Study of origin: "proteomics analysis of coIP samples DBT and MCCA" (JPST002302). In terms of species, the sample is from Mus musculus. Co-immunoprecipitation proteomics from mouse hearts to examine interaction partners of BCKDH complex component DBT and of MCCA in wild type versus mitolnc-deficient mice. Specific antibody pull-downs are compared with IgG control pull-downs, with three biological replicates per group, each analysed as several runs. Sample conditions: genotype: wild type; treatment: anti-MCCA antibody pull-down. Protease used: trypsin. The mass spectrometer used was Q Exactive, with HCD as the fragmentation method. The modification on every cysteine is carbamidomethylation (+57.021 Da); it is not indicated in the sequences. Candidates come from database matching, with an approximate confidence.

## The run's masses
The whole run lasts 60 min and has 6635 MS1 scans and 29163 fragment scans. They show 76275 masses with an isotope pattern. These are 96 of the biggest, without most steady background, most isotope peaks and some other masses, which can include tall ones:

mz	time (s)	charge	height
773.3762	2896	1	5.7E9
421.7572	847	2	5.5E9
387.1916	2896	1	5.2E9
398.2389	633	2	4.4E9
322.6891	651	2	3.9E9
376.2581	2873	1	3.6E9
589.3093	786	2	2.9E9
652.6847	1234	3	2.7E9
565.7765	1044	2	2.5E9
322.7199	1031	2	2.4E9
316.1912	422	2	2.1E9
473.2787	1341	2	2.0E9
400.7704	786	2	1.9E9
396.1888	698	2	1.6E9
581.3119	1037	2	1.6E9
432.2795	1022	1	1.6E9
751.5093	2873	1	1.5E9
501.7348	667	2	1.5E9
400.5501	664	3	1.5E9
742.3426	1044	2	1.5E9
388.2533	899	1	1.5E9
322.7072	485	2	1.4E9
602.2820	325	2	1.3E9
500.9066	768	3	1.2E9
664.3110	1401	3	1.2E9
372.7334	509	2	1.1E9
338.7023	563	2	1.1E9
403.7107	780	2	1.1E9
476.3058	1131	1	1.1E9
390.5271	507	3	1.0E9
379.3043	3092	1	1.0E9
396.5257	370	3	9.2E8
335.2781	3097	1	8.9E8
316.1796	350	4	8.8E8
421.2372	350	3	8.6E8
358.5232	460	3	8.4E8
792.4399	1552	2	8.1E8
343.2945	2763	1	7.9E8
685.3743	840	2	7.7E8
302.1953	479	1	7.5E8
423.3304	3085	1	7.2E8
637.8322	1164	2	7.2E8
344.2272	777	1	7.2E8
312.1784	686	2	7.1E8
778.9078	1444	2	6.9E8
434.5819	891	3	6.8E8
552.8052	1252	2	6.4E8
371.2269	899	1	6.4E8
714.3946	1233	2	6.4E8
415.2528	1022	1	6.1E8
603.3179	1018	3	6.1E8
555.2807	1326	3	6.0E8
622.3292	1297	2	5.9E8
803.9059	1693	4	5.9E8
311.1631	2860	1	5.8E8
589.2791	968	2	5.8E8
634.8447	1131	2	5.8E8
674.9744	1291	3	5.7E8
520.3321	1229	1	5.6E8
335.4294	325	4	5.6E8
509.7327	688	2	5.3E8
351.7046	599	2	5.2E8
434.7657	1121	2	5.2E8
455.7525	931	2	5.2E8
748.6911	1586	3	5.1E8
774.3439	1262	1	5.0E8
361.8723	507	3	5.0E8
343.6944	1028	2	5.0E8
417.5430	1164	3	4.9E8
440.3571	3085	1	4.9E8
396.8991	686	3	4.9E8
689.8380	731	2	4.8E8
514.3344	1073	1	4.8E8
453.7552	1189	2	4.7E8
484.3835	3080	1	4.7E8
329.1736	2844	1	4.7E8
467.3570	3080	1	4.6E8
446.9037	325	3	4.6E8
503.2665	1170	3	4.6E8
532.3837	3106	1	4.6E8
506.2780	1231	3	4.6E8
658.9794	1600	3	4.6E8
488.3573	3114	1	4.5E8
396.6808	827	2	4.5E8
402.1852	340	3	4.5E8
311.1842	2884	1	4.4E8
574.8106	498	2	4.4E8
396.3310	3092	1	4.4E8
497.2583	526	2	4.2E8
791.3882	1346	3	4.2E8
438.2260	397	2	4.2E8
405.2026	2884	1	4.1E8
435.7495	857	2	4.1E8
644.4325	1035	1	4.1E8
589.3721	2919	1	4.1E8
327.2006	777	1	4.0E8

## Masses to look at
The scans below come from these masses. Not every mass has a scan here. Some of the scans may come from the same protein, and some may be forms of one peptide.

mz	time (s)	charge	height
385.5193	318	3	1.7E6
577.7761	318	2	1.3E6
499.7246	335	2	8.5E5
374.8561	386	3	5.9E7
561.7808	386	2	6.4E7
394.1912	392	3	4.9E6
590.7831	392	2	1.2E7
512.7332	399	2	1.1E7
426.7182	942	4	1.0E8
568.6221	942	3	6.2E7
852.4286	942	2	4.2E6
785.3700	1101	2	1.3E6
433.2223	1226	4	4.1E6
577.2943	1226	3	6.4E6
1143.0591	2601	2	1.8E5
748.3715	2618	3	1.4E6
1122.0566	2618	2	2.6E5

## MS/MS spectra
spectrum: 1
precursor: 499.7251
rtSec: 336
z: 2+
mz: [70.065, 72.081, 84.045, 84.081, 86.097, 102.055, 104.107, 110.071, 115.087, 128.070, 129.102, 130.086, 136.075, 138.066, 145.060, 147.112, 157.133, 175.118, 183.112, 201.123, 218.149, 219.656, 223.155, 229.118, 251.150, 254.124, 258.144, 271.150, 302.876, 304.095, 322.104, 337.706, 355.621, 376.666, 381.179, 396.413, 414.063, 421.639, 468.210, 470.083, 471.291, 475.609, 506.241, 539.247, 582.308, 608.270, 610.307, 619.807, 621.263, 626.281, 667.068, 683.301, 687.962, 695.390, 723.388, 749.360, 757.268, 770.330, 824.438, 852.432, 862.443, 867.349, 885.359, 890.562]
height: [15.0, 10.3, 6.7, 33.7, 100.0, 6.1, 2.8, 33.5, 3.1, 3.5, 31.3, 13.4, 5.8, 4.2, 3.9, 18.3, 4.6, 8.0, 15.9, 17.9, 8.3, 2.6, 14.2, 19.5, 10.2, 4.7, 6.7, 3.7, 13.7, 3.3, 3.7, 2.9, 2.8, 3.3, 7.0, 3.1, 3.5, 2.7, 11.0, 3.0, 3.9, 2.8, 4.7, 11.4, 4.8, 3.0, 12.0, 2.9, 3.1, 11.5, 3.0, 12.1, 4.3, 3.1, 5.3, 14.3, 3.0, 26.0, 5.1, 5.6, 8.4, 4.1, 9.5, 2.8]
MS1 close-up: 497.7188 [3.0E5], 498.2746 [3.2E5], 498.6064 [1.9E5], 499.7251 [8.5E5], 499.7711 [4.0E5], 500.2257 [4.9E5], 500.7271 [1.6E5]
Shortlist:
* LDSGSASM[+31.9898]AK (strong, 90%)
From: Long-chain specific acyl-CoA dehydrogenase, mitochondrial (Acadl, P51174)
Identified fragments: 84.081 immonium K-NH3, 86.097 immonium L/I, 129.102 y1-H2O, 130.086 y1-NH3, 145.060 int(SG), 147.112 y1, 201.123 a2, 218.149 y2, 229.118 b2, 304.095 int(ASM[+31.9898]-H2O), 322.104 int(ASM[+31.9898]), 376.666 y8-H2O^2, 381.179 y3, 468.210 y4, 539.247 y5, 608.270 y6-H2O, 626.281 y6, 683.301 y7, 770.330 y8, 867.349 y9-H2O, 885.359 y9

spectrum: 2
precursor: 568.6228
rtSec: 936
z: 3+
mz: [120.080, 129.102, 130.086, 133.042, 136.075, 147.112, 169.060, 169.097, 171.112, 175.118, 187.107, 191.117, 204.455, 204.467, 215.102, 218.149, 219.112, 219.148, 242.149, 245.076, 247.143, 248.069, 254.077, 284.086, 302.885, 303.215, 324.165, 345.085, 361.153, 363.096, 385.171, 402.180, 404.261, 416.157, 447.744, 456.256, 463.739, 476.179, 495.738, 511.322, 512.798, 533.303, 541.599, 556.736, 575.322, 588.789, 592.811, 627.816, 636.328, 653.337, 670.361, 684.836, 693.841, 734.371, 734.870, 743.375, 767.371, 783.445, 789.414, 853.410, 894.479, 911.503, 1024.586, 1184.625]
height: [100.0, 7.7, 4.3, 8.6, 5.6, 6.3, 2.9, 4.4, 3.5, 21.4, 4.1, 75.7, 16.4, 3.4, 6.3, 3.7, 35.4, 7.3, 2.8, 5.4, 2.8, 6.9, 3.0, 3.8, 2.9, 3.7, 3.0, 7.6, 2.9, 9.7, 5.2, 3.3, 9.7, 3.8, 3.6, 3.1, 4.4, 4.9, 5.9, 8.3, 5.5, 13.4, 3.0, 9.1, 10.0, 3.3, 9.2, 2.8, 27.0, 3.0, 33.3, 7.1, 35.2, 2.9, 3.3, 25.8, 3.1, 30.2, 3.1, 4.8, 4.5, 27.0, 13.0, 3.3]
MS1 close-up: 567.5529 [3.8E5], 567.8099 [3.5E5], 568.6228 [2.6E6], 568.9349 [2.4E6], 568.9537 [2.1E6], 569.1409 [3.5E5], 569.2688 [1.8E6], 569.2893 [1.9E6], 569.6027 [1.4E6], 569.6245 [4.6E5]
Shortlist:
* AFVDSCLQLHETKR (very strong, 99%)
From: Long-chain specific acyl-CoA dehydrogenase, mitochondrial (Acadl, P51174)
Identified fragments: 120.080 immonium F, 133.042 immonium C(cam), 175.118 y1, 187.107 int(VD-CO), 191.117 a2, 215.102 int(VD), 219.112 b2, 219.148 int(FV-CO), 242.149 int(LQ), 247.143 int(FV), 248.069 int(SC), 303.215 y2, 345.085 int(DSC-H2O), 361.153 int(SCL), 363.096 int(DSC), 402.180 int(CLQ), 404.261 y3, 447.744 y7-NH3^2, 456.256 y7^2, 476.179 int(DSCL), 512.798 y8^2, 533.303 y4, 592.811 y9^2, 627.816 y10-NH3^2, 636.328 y10^2, 653.337 y5-NH3, 670.361 y5, 684.836 y11-H2O^2, 693.841 y11^2, 734.371 y12-H2O^2, 734.870 y12-H2O^2 13C, 743.375 y12^2, 783.445 y6, 894.479 y7-NH3, 911.503 y7, 1024.586 y8, 1184.625 y9

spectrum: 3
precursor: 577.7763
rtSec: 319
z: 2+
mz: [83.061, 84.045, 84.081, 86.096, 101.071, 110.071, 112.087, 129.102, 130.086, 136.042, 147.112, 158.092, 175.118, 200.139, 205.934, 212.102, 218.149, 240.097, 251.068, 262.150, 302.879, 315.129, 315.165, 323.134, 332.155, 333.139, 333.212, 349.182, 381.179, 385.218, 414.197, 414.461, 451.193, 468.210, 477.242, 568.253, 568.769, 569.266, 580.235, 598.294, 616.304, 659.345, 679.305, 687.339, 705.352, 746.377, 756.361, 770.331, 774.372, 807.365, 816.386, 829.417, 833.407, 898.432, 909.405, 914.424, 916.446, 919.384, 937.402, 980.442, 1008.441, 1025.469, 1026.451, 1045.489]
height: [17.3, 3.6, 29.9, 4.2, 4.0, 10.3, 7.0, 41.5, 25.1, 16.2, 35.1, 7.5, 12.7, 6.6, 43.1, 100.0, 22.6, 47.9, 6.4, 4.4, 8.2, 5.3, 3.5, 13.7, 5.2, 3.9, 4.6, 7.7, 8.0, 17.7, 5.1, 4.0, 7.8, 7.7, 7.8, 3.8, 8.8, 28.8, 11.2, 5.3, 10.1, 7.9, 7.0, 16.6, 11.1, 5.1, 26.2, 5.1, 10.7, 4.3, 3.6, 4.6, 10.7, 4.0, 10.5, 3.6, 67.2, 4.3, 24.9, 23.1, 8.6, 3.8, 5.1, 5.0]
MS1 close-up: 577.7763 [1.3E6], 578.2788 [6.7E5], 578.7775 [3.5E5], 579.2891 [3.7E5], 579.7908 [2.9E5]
Relative to scan 1, the neutral mass is about 156.10 Da heavier. Shared peaks include that scan's y1, y2, y3, y4 and y8. Moved by the same mass: scan 1's b2 to 385.218 (b3 here).
Shortlist:
* RLDSGSASM[+31.9898]AK (strong, 90%)
From: Long-chain specific acyl-CoA dehydrogenase, mitochondrial (Acadl, P51174)
Identified fragments: 84.081 immonium K-NH3, 86.096 immonium L/I, 112.087 immonium R-NH3, 129.102 y1-H2O, 130.086 y1-NH3, 147.112 y1, 200.139 y2-H2O, 218.149 y2, 381.179 y3, 385.218 b3, 468.210 y4, 568.769 prec-H2O^2, 569.266 prec-NH3^2, 598.294 b6-H2O, 616.304 b6, 659.345 a7, 687.339 b7, 746.377 a8, 756.361 b8-H2O, 770.331 y8, 774.372 b8, 909.405 a9, 919.384 b9-H2O, 937.402 b9, 980.442 y10-H2O, 1008.441 b10

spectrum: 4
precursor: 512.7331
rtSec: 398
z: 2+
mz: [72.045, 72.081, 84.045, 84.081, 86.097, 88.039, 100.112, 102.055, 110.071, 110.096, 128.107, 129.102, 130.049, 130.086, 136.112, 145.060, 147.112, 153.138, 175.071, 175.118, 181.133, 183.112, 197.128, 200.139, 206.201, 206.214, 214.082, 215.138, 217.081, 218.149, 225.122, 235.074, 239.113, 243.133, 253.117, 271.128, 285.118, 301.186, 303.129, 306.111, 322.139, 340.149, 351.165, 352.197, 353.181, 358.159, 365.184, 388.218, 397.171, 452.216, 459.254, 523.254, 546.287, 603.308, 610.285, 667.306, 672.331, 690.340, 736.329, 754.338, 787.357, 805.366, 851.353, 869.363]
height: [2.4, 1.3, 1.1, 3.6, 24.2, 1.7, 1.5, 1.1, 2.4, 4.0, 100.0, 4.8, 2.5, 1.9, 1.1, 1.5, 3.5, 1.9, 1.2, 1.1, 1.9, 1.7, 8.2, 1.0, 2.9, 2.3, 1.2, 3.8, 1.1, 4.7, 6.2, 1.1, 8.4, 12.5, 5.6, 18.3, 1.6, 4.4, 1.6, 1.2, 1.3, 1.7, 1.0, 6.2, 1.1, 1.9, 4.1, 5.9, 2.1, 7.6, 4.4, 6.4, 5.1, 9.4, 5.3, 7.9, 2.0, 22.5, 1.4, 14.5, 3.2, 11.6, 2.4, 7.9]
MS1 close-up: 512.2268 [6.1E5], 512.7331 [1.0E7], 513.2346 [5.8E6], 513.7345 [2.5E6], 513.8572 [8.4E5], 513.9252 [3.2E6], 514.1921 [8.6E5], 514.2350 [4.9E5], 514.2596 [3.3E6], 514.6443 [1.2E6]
Shortlist:
* [+42.0106]-LDSGSASM[+15.9949]AK (moderate, 80%)
From: Long-chain specific acyl-CoA dehydrogenase, mitochondrial (Acadl, P51174), if the peptide is right
Identified fragments: 84.081 immonium K-NH3, 86.097 immonium L/I, 88.039 immonium D, 128.107 a1, 129.102 y1-H2O, 130.086 y1-NH3, 145.060 int(SG), 147.112 y1, 200.139 y2-H2O, 218.149 y2, 235.074 int(SM[+15.9949]), 243.133 a2, 253.117 b2-H2O, 271.128 b2, 301.186 y3-CH4SO, 303.129 int(SGSA), 306.111 int(ASM[+15.9949]), 340.149 b3-H2O, 358.159 b3, 365.184 y3, 388.218 y4-CH4SO, 397.171 b4-H2O, 452.216 y4, 459.254 y5-CH4SO, 523.254 y5, 546.287 y6-CH4SO, 603.308 y7-CH4SO, 610.285 y6, 667.306 y7, 690.340 y8-CH4SO, 736.329 y8-H2O, 754.338 y8, 805.366 y9-CH4SO, 851.353 y9-H2O, 869.363 y9

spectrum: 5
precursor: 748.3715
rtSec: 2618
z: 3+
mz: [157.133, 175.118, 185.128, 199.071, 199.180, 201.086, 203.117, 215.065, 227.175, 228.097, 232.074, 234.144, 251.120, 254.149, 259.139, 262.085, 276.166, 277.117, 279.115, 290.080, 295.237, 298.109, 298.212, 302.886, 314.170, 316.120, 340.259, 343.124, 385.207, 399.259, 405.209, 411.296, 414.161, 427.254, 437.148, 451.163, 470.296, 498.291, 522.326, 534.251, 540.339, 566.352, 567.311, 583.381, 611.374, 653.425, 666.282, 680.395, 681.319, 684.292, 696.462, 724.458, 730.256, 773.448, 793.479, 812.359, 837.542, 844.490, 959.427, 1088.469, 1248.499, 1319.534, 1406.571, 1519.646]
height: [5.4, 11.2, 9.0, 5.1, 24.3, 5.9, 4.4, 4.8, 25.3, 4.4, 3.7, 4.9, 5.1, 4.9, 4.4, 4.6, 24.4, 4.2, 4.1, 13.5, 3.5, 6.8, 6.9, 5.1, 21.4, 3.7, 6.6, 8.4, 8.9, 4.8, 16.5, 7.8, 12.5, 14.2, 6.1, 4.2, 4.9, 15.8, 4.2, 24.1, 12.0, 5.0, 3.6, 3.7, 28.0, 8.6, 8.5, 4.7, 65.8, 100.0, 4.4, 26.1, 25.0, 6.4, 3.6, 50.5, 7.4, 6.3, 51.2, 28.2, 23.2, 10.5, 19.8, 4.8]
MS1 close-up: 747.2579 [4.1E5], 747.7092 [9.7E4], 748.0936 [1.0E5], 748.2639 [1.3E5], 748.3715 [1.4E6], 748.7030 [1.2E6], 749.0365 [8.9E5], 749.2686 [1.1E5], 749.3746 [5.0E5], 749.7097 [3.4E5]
Shortlist:
* LLIAELAISACEFMFEETR (very strong, 99%)
From: Long-chain specific acyl-CoA dehydrogenase, mitochondrial (Acadl, P51174)
Identified fragments: 157.133 int(IA-CO), 175.118 y1, 185.128 int(IA), 199.180 a2, 201.086 int(AE), 227.175 b2, 232.074 int(AC), 251.120 int(FM-CO), 259.139 y2-NH3, 262.085 int(CE-CO), 276.166 y2, 277.117 int(EF), 279.115 int(FM), 290.080 int(CE), 298.212 int(LIA), 314.170 int(IAE), 340.259 b3, 385.207 int(AELA), 405.209 y3, 411.296 b4, 427.254 int(LIAE), 437.148 int(CEF), 522.326 b5-H2O, 534.251 y4, 540.339 b5, 653.425 b6, 681.319 y5, 696.462 a7, 724.458 b7, 812.359 y6, 837.542 b8, 959.427 y7, 1088.469 y8, 1248.499 y9, 1319.534 y10, 1406.571 y11, 1519.646 y12

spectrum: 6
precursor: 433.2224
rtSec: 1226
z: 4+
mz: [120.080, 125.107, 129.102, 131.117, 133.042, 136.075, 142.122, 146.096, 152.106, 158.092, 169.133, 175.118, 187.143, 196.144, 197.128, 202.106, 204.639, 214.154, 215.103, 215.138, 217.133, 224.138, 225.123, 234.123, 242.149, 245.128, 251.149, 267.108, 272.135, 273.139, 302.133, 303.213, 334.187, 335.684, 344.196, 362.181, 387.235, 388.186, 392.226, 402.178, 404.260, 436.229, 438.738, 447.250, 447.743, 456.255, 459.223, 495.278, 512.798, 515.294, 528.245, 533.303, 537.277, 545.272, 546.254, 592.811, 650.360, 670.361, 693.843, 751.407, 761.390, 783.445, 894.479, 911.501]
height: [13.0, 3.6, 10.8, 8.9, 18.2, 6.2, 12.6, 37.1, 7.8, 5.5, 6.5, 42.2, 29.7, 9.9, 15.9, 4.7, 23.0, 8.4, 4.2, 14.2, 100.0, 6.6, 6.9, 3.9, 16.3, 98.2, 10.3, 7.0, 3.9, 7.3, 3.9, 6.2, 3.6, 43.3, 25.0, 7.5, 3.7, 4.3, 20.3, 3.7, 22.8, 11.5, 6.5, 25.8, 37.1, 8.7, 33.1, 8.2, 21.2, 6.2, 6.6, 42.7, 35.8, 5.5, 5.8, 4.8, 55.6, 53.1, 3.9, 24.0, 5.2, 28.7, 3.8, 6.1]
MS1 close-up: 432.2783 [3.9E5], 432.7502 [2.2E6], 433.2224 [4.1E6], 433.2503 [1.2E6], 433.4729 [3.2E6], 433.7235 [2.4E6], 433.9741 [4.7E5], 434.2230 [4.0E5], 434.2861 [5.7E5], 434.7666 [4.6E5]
Against scan 2, this peptide measures about 26.01 Da heavier. Shared peaks include scan 2's y4, y5, y6, y7, y7^2, y8^2, y9^2 and y11^2. Moved by the same mass: scan 2's b2 to 245.128.
Shortlist:
* [+26.0157]-AFVDSCLQLHETKR (strong, 85%)
From: Long-chain specific acyl-CoA dehydrogenase, mitochondrial (Acadl, P51174)
Identified fragments: 120.080 immonium F, 133.042 immonium C(cam), 158.092 y1-NH3, 175.118 y1, 214.154 int(LQ-CO), 215.103 int(VD), 217.133 a2, 242.149 int(LQ), 245.128 b2, 251.149 int(LH), 267.108 int(HE), 302.133 int(VDS), 303.213 y2, 335.684 y5^2, 344.196 b3, 387.235 y3-NH3, 392.226 y6^2, 402.178 int(CLQ), 404.260 y3, 447.250 y7-H2O^2, 447.743 y7-NH3^2, 456.255 y7^2, 459.223 b4, 512.798 y8^2, 515.294 y4-H2O, 528.245 b5-H2O, 533.303 y4, 546.254 b5, 592.811 y9^2, 670.361 y5, 693.843 y11^2, 783.445 y6, 894.479 y7-NH3, 911.501 y7

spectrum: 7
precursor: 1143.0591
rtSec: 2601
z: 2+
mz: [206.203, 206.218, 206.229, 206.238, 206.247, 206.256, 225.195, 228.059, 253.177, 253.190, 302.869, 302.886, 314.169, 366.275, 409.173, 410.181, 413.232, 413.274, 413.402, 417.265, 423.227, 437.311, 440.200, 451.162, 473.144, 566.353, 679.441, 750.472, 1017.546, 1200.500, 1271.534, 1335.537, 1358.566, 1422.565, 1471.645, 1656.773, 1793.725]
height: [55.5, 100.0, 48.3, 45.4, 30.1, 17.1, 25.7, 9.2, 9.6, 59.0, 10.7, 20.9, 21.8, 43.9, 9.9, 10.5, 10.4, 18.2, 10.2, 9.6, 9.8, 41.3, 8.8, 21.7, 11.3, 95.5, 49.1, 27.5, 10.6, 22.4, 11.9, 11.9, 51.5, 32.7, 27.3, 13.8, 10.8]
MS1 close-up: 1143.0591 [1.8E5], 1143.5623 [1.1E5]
Shortlist:
* [+26.0157]-LLIAELAISACEFM[+15.9949]FEETR (weak, 40%)
From: Long-chain specific acyl-CoA dehydrogenase, mitochondrial (Acadl, P51174), if the peptide is right
Identified fragments: 225.195 a2, 253.190 b2, 314.169 int(IAE), 366.275 b3, 437.311 b4, 566.353 b5, 679.441 b6, 750.472 b7, 1200.500 y9-CH4SO, 1271.534 y10-CH4SO, 1335.537 y10, 1358.566 y11-CH4SO, 1422.565 y11, 1471.645 y12-CH4SO

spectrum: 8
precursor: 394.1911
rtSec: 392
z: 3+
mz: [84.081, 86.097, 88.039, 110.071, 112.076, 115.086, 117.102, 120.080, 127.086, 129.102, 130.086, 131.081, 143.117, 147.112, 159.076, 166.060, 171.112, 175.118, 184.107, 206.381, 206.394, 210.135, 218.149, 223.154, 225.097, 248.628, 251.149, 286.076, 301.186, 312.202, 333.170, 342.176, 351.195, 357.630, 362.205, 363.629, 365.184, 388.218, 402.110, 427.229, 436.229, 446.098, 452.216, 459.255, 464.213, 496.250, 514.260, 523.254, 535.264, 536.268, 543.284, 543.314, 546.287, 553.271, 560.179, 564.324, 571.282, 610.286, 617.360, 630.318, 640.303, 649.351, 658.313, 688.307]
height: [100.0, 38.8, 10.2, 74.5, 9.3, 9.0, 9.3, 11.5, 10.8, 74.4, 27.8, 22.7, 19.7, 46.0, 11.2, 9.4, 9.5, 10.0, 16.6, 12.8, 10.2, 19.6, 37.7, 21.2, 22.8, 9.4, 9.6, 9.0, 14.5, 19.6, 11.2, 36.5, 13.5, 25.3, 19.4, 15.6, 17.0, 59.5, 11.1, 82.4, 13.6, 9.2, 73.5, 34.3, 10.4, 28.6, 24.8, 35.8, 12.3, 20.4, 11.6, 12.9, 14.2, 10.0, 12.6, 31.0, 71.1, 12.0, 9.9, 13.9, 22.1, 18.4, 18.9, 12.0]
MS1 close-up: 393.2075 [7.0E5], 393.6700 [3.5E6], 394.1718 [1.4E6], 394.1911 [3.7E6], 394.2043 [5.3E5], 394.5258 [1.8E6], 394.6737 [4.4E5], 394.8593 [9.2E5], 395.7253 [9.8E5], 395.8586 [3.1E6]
Shortlist:
* [+42.0106]-RLDSGSASM[+15.9949]AK (strong, 85%)
From: Long-chain specific acyl-CoA dehydrogenase, mitochondrial (Acadl, P51174)
Identified fragments: 84.081 immonium K-NH3, 86.097 immonium L/I, 88.039 immonium D, 129.102 y1-H2O, 130.086 y1-NH3, 147.112 y1, 218.149 y2, 248.628 b4-H2O^2, 301.186 y3-CH4SO, 312.202 b2, 365.184 y3, 388.218 y4-CH4SO, 427.229 b3, 452.216 y4, 459.255 y5-CH4SO, 496.250 b4-H2O, 514.260 b4, 523.254 y5, 543.284 a5, 546.287 y6-CH4SO, 553.271 b5-H2O, 571.282 b5, 610.286 y6, 630.318 a6, 640.303 b6-H2O, 658.313 b6

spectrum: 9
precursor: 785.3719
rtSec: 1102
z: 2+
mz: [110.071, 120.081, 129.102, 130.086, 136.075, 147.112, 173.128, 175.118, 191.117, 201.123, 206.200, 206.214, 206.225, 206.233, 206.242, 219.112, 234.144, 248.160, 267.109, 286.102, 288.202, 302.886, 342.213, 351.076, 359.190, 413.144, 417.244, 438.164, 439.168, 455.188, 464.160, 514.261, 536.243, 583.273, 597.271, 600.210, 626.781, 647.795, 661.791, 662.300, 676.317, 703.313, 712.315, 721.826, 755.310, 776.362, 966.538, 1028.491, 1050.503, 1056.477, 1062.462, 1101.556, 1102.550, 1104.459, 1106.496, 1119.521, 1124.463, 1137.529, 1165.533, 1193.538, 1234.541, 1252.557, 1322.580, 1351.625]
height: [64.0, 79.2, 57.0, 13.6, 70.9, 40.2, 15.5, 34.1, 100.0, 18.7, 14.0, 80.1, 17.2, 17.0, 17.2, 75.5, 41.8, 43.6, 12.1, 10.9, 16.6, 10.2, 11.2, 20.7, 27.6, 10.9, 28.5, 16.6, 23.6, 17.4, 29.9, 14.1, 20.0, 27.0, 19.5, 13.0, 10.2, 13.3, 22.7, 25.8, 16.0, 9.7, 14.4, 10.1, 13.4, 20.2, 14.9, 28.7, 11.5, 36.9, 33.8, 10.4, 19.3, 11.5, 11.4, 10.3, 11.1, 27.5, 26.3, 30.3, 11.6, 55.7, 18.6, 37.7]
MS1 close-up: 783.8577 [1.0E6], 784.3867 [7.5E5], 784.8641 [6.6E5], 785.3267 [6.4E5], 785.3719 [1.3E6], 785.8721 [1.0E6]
Shortlist: not identified

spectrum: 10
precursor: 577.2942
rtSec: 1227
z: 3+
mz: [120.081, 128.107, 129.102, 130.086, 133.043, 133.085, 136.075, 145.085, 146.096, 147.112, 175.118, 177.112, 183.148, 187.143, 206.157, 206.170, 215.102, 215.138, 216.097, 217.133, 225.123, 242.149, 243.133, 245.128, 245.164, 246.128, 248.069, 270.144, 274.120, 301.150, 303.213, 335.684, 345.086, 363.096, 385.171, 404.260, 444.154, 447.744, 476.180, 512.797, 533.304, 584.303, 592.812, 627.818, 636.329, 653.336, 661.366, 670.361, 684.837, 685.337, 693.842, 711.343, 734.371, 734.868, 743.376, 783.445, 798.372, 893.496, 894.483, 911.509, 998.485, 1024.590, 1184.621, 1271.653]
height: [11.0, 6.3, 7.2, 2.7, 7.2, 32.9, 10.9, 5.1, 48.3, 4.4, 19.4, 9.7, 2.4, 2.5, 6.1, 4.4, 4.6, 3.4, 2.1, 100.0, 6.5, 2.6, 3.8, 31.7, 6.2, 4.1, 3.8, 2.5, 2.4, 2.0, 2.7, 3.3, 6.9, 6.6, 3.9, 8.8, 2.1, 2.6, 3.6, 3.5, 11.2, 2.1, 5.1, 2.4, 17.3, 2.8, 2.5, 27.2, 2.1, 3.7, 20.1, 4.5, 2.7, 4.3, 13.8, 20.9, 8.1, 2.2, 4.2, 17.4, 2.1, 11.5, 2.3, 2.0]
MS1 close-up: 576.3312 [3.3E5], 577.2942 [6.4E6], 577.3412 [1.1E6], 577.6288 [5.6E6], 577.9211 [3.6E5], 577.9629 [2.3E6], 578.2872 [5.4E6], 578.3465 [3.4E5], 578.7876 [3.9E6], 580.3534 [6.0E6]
Same neutral mass as scan 6, in a different charge state and at about the same time. Shared peaks include that scan's y4, y5, y5^2, y6, y7, y8^2, y9^2 and y11^2.
Shortlist:
* [+26.0157]-AFVDSCLQLHETKR (moderate, 80%)
From: Long-chain specific acyl-CoA dehydrogenase, mitochondrial (Acadl, P51174), if the peptide is right
Identified fragments: 120.081 immonium F, 133.043 immonium C(cam), 175.118 y1, 215.102 int(VD), 217.133 a2, 242.149 int(LQ), 245.128 b2, 246.128 int(CL-CO), 248.069 int(SC), 274.120 int(CL), 303.213 y2, 335.684 y5^2, 345.086 int(DSC-H2O), 363.096 int(DSC), 404.260 y3, 447.744 y7-NH3^2, 476.180 int(DSCL), 512.797 y8^2, 533.304 y4, 584.303 y9-NH3^2, 592.812 y9^2, 627.818 y10-NH3^2, 636.329 y10^2, 653.336 y5-NH3, 670.361 y5, 684.837 y11-H2O^2, 693.842 y11^2, 734.371 y12-H2O^2, 734.868 y12-NH3^2, 743.376 y12^2, 783.445 y6, 893.496 y7-H2O, 894.483 y7-NH3, 911.509 y7, 1024.590 y8, 1184.621 y9, 1271.653 y10

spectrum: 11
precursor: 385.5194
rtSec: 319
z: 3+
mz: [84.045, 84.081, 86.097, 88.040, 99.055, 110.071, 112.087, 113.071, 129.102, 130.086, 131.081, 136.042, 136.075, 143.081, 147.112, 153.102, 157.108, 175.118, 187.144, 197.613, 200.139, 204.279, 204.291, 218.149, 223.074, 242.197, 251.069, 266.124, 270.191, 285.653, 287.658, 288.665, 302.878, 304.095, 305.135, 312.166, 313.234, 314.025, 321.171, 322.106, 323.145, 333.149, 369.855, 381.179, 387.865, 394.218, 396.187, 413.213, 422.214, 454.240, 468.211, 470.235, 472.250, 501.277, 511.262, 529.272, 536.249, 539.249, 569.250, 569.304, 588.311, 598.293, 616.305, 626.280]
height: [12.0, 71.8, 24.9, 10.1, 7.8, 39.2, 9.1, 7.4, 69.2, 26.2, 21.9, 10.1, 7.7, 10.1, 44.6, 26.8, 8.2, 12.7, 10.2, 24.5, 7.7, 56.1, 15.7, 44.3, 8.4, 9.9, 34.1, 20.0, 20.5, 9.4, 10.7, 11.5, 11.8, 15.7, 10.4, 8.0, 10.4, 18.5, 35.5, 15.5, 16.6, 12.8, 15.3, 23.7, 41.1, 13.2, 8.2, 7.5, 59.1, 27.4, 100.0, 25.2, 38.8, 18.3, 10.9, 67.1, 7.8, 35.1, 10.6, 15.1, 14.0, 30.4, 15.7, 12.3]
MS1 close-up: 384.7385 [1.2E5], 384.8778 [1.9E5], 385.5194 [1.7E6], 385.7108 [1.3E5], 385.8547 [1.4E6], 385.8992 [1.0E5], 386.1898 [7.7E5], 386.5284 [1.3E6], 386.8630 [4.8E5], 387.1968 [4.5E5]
The same neutral mass as scan 3, in a different charge state and at about the same time. Shared peaks include that scan's b6, y1, y2, y3 and y4.
Shortlist:
* RLDSGSASM[+31.9898]AK (strong, 90%)
From: Long-chain specific acyl-CoA dehydrogenase, mitochondrial (Acadl, P51174)
Identified fragments: 84.081 immonium K-NH3, 86.097 immonium L/I, 88.040 immonium D, 112.087 immonium R-NH3, 129.102 y1-H2O, 130.086 y1-NH3, 147.112 y1, 200.139 y2-H2O, 218.149 y2, 242.197 a2, 270.191 b2, 304.095 int(ASM[+31.9898]-H2O), 322.106 int(ASM[+31.9898]), 333.149 y7-H2O^2, 381.179 y3, 454.240 b4-H2O, 468.211 y4, 472.250 b4, 501.277 a5, 511.262 b5-H2O, 529.272 b5, 539.249 y5, 588.311 a6, 598.293 b6-H2O, 616.305 b6, 626.280 y6

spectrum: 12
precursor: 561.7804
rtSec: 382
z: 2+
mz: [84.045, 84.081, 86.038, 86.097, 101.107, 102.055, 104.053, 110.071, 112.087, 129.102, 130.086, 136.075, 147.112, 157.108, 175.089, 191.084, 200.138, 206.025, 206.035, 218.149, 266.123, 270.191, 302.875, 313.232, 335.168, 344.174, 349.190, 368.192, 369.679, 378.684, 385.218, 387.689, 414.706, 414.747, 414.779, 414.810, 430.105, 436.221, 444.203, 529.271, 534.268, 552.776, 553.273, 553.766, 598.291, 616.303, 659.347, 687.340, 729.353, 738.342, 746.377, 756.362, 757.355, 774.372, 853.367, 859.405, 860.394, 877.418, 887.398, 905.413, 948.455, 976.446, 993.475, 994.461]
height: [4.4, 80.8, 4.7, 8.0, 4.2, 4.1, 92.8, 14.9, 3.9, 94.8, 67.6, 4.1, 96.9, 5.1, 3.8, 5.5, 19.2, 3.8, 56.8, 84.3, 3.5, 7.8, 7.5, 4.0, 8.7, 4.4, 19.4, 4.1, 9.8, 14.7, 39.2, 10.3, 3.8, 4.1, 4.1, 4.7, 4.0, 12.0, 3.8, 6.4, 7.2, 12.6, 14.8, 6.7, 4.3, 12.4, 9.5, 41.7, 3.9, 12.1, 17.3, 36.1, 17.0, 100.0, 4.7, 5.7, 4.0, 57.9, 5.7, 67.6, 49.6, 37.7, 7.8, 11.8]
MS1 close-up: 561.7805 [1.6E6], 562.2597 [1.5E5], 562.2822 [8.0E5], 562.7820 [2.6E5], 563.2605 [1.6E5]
Compared with scan 11, this peptide measures about 31.99 Da lighter. Shared peaks include scan 11's b2, b5, b6, y1 and y2. Moved by the same mass: scan 11's y3 to 349.190, y4 to 436.221.
Shortlist:
* RLDSGSASMAK (very strong, 99%)
From: Long-chain specific acyl-CoA dehydrogenase, mitochondrial (Acadl, P51174)
Identified fragments: 84.081 immonium K-NH3, 86.097 immonium L/I, 101.107 immonium K, 104.053 immonium M, 112.087 immonium R-NH3, 129.102 y1-H2O, 130.086 y1-NH3, 147.112 y1, 200.138 y2-H2O, 218.149 y2, 270.191 b2, 335.168 b7-H2O^2, 344.174 b7^2, 349.190 y3, 368.192 b3-NH3, 369.679 y8^2, 378.684 b8-H2O^2, 385.218 b3, 387.689 b8^2, 436.221 y4, 444.203 b9-H2O^2, 529.271 b5, 552.776 prec-H2O^2, 553.273 prec-H2O^2 13C, 598.291 b6-H2O, 616.303 b6, 659.347 a7, 687.340 b7, 738.342 y8, 746.377 a8, 756.362 b8-H2O, 774.372 b8, 853.367 y9, 877.418 a9, 887.398 b9-H2O, 905.413 b9, 948.455 a10, 976.446 b10

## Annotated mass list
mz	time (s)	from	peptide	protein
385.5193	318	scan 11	RLDSGSASM[+31.9898]AK	Acadl
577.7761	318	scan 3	RLDSGSASM[+31.9898]AK	Acadl
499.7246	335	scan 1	LDSGSASM[+31.9898]AK	Acadl
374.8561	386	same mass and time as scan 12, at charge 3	RLDSGSASMAK	Acadl
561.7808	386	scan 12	RLDSGSASMAK	Acadl
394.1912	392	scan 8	[+42.0106]-RLDSGSASM[+15.9949]AK	Acadl
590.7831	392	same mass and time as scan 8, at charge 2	[+42.0106]-RLDSGSASM[+15.9949]AK	Acadl
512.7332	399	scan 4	[+42.0106]-LDSGSASM[+15.9949]AK (uncertain)	Acadl, if the peptide is right
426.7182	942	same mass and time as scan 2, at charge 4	AFVDSCLQLHETKR	Acadl
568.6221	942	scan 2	AFVDSCLQLHETKR	Acadl
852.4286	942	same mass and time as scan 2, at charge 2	AFVDSCLQLHETKR	Acadl
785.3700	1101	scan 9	unassigned	-
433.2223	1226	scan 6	[+26.0157]-AFVDSCLQLHETKR	Acadl
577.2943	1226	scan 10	[+26.0157]-AFVDSCLQLHETKR (uncertain)	Acadl, if the peptide is right
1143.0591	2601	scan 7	[+26.0157]-LLIAELAISACEFM[+15.9949]FEETR (only a guess)	Acadl, if the peptide is right
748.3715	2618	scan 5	LLIAELAISACEFMFEETR	Acadl
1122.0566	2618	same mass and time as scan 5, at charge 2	LLIAELAISACEFMFEETR	Acadl

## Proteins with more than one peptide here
- Scans 1, 2, 3, 5, 6, 8, 11 and 12: 4 peptides of Long-chain specific acyl-CoA dehydrogenase, mitochondrial (Acadl, P51174). These scans cover residues 293-311 and 346-369 of its 430 residues. Scans 4, 7 and 10 may belong here too.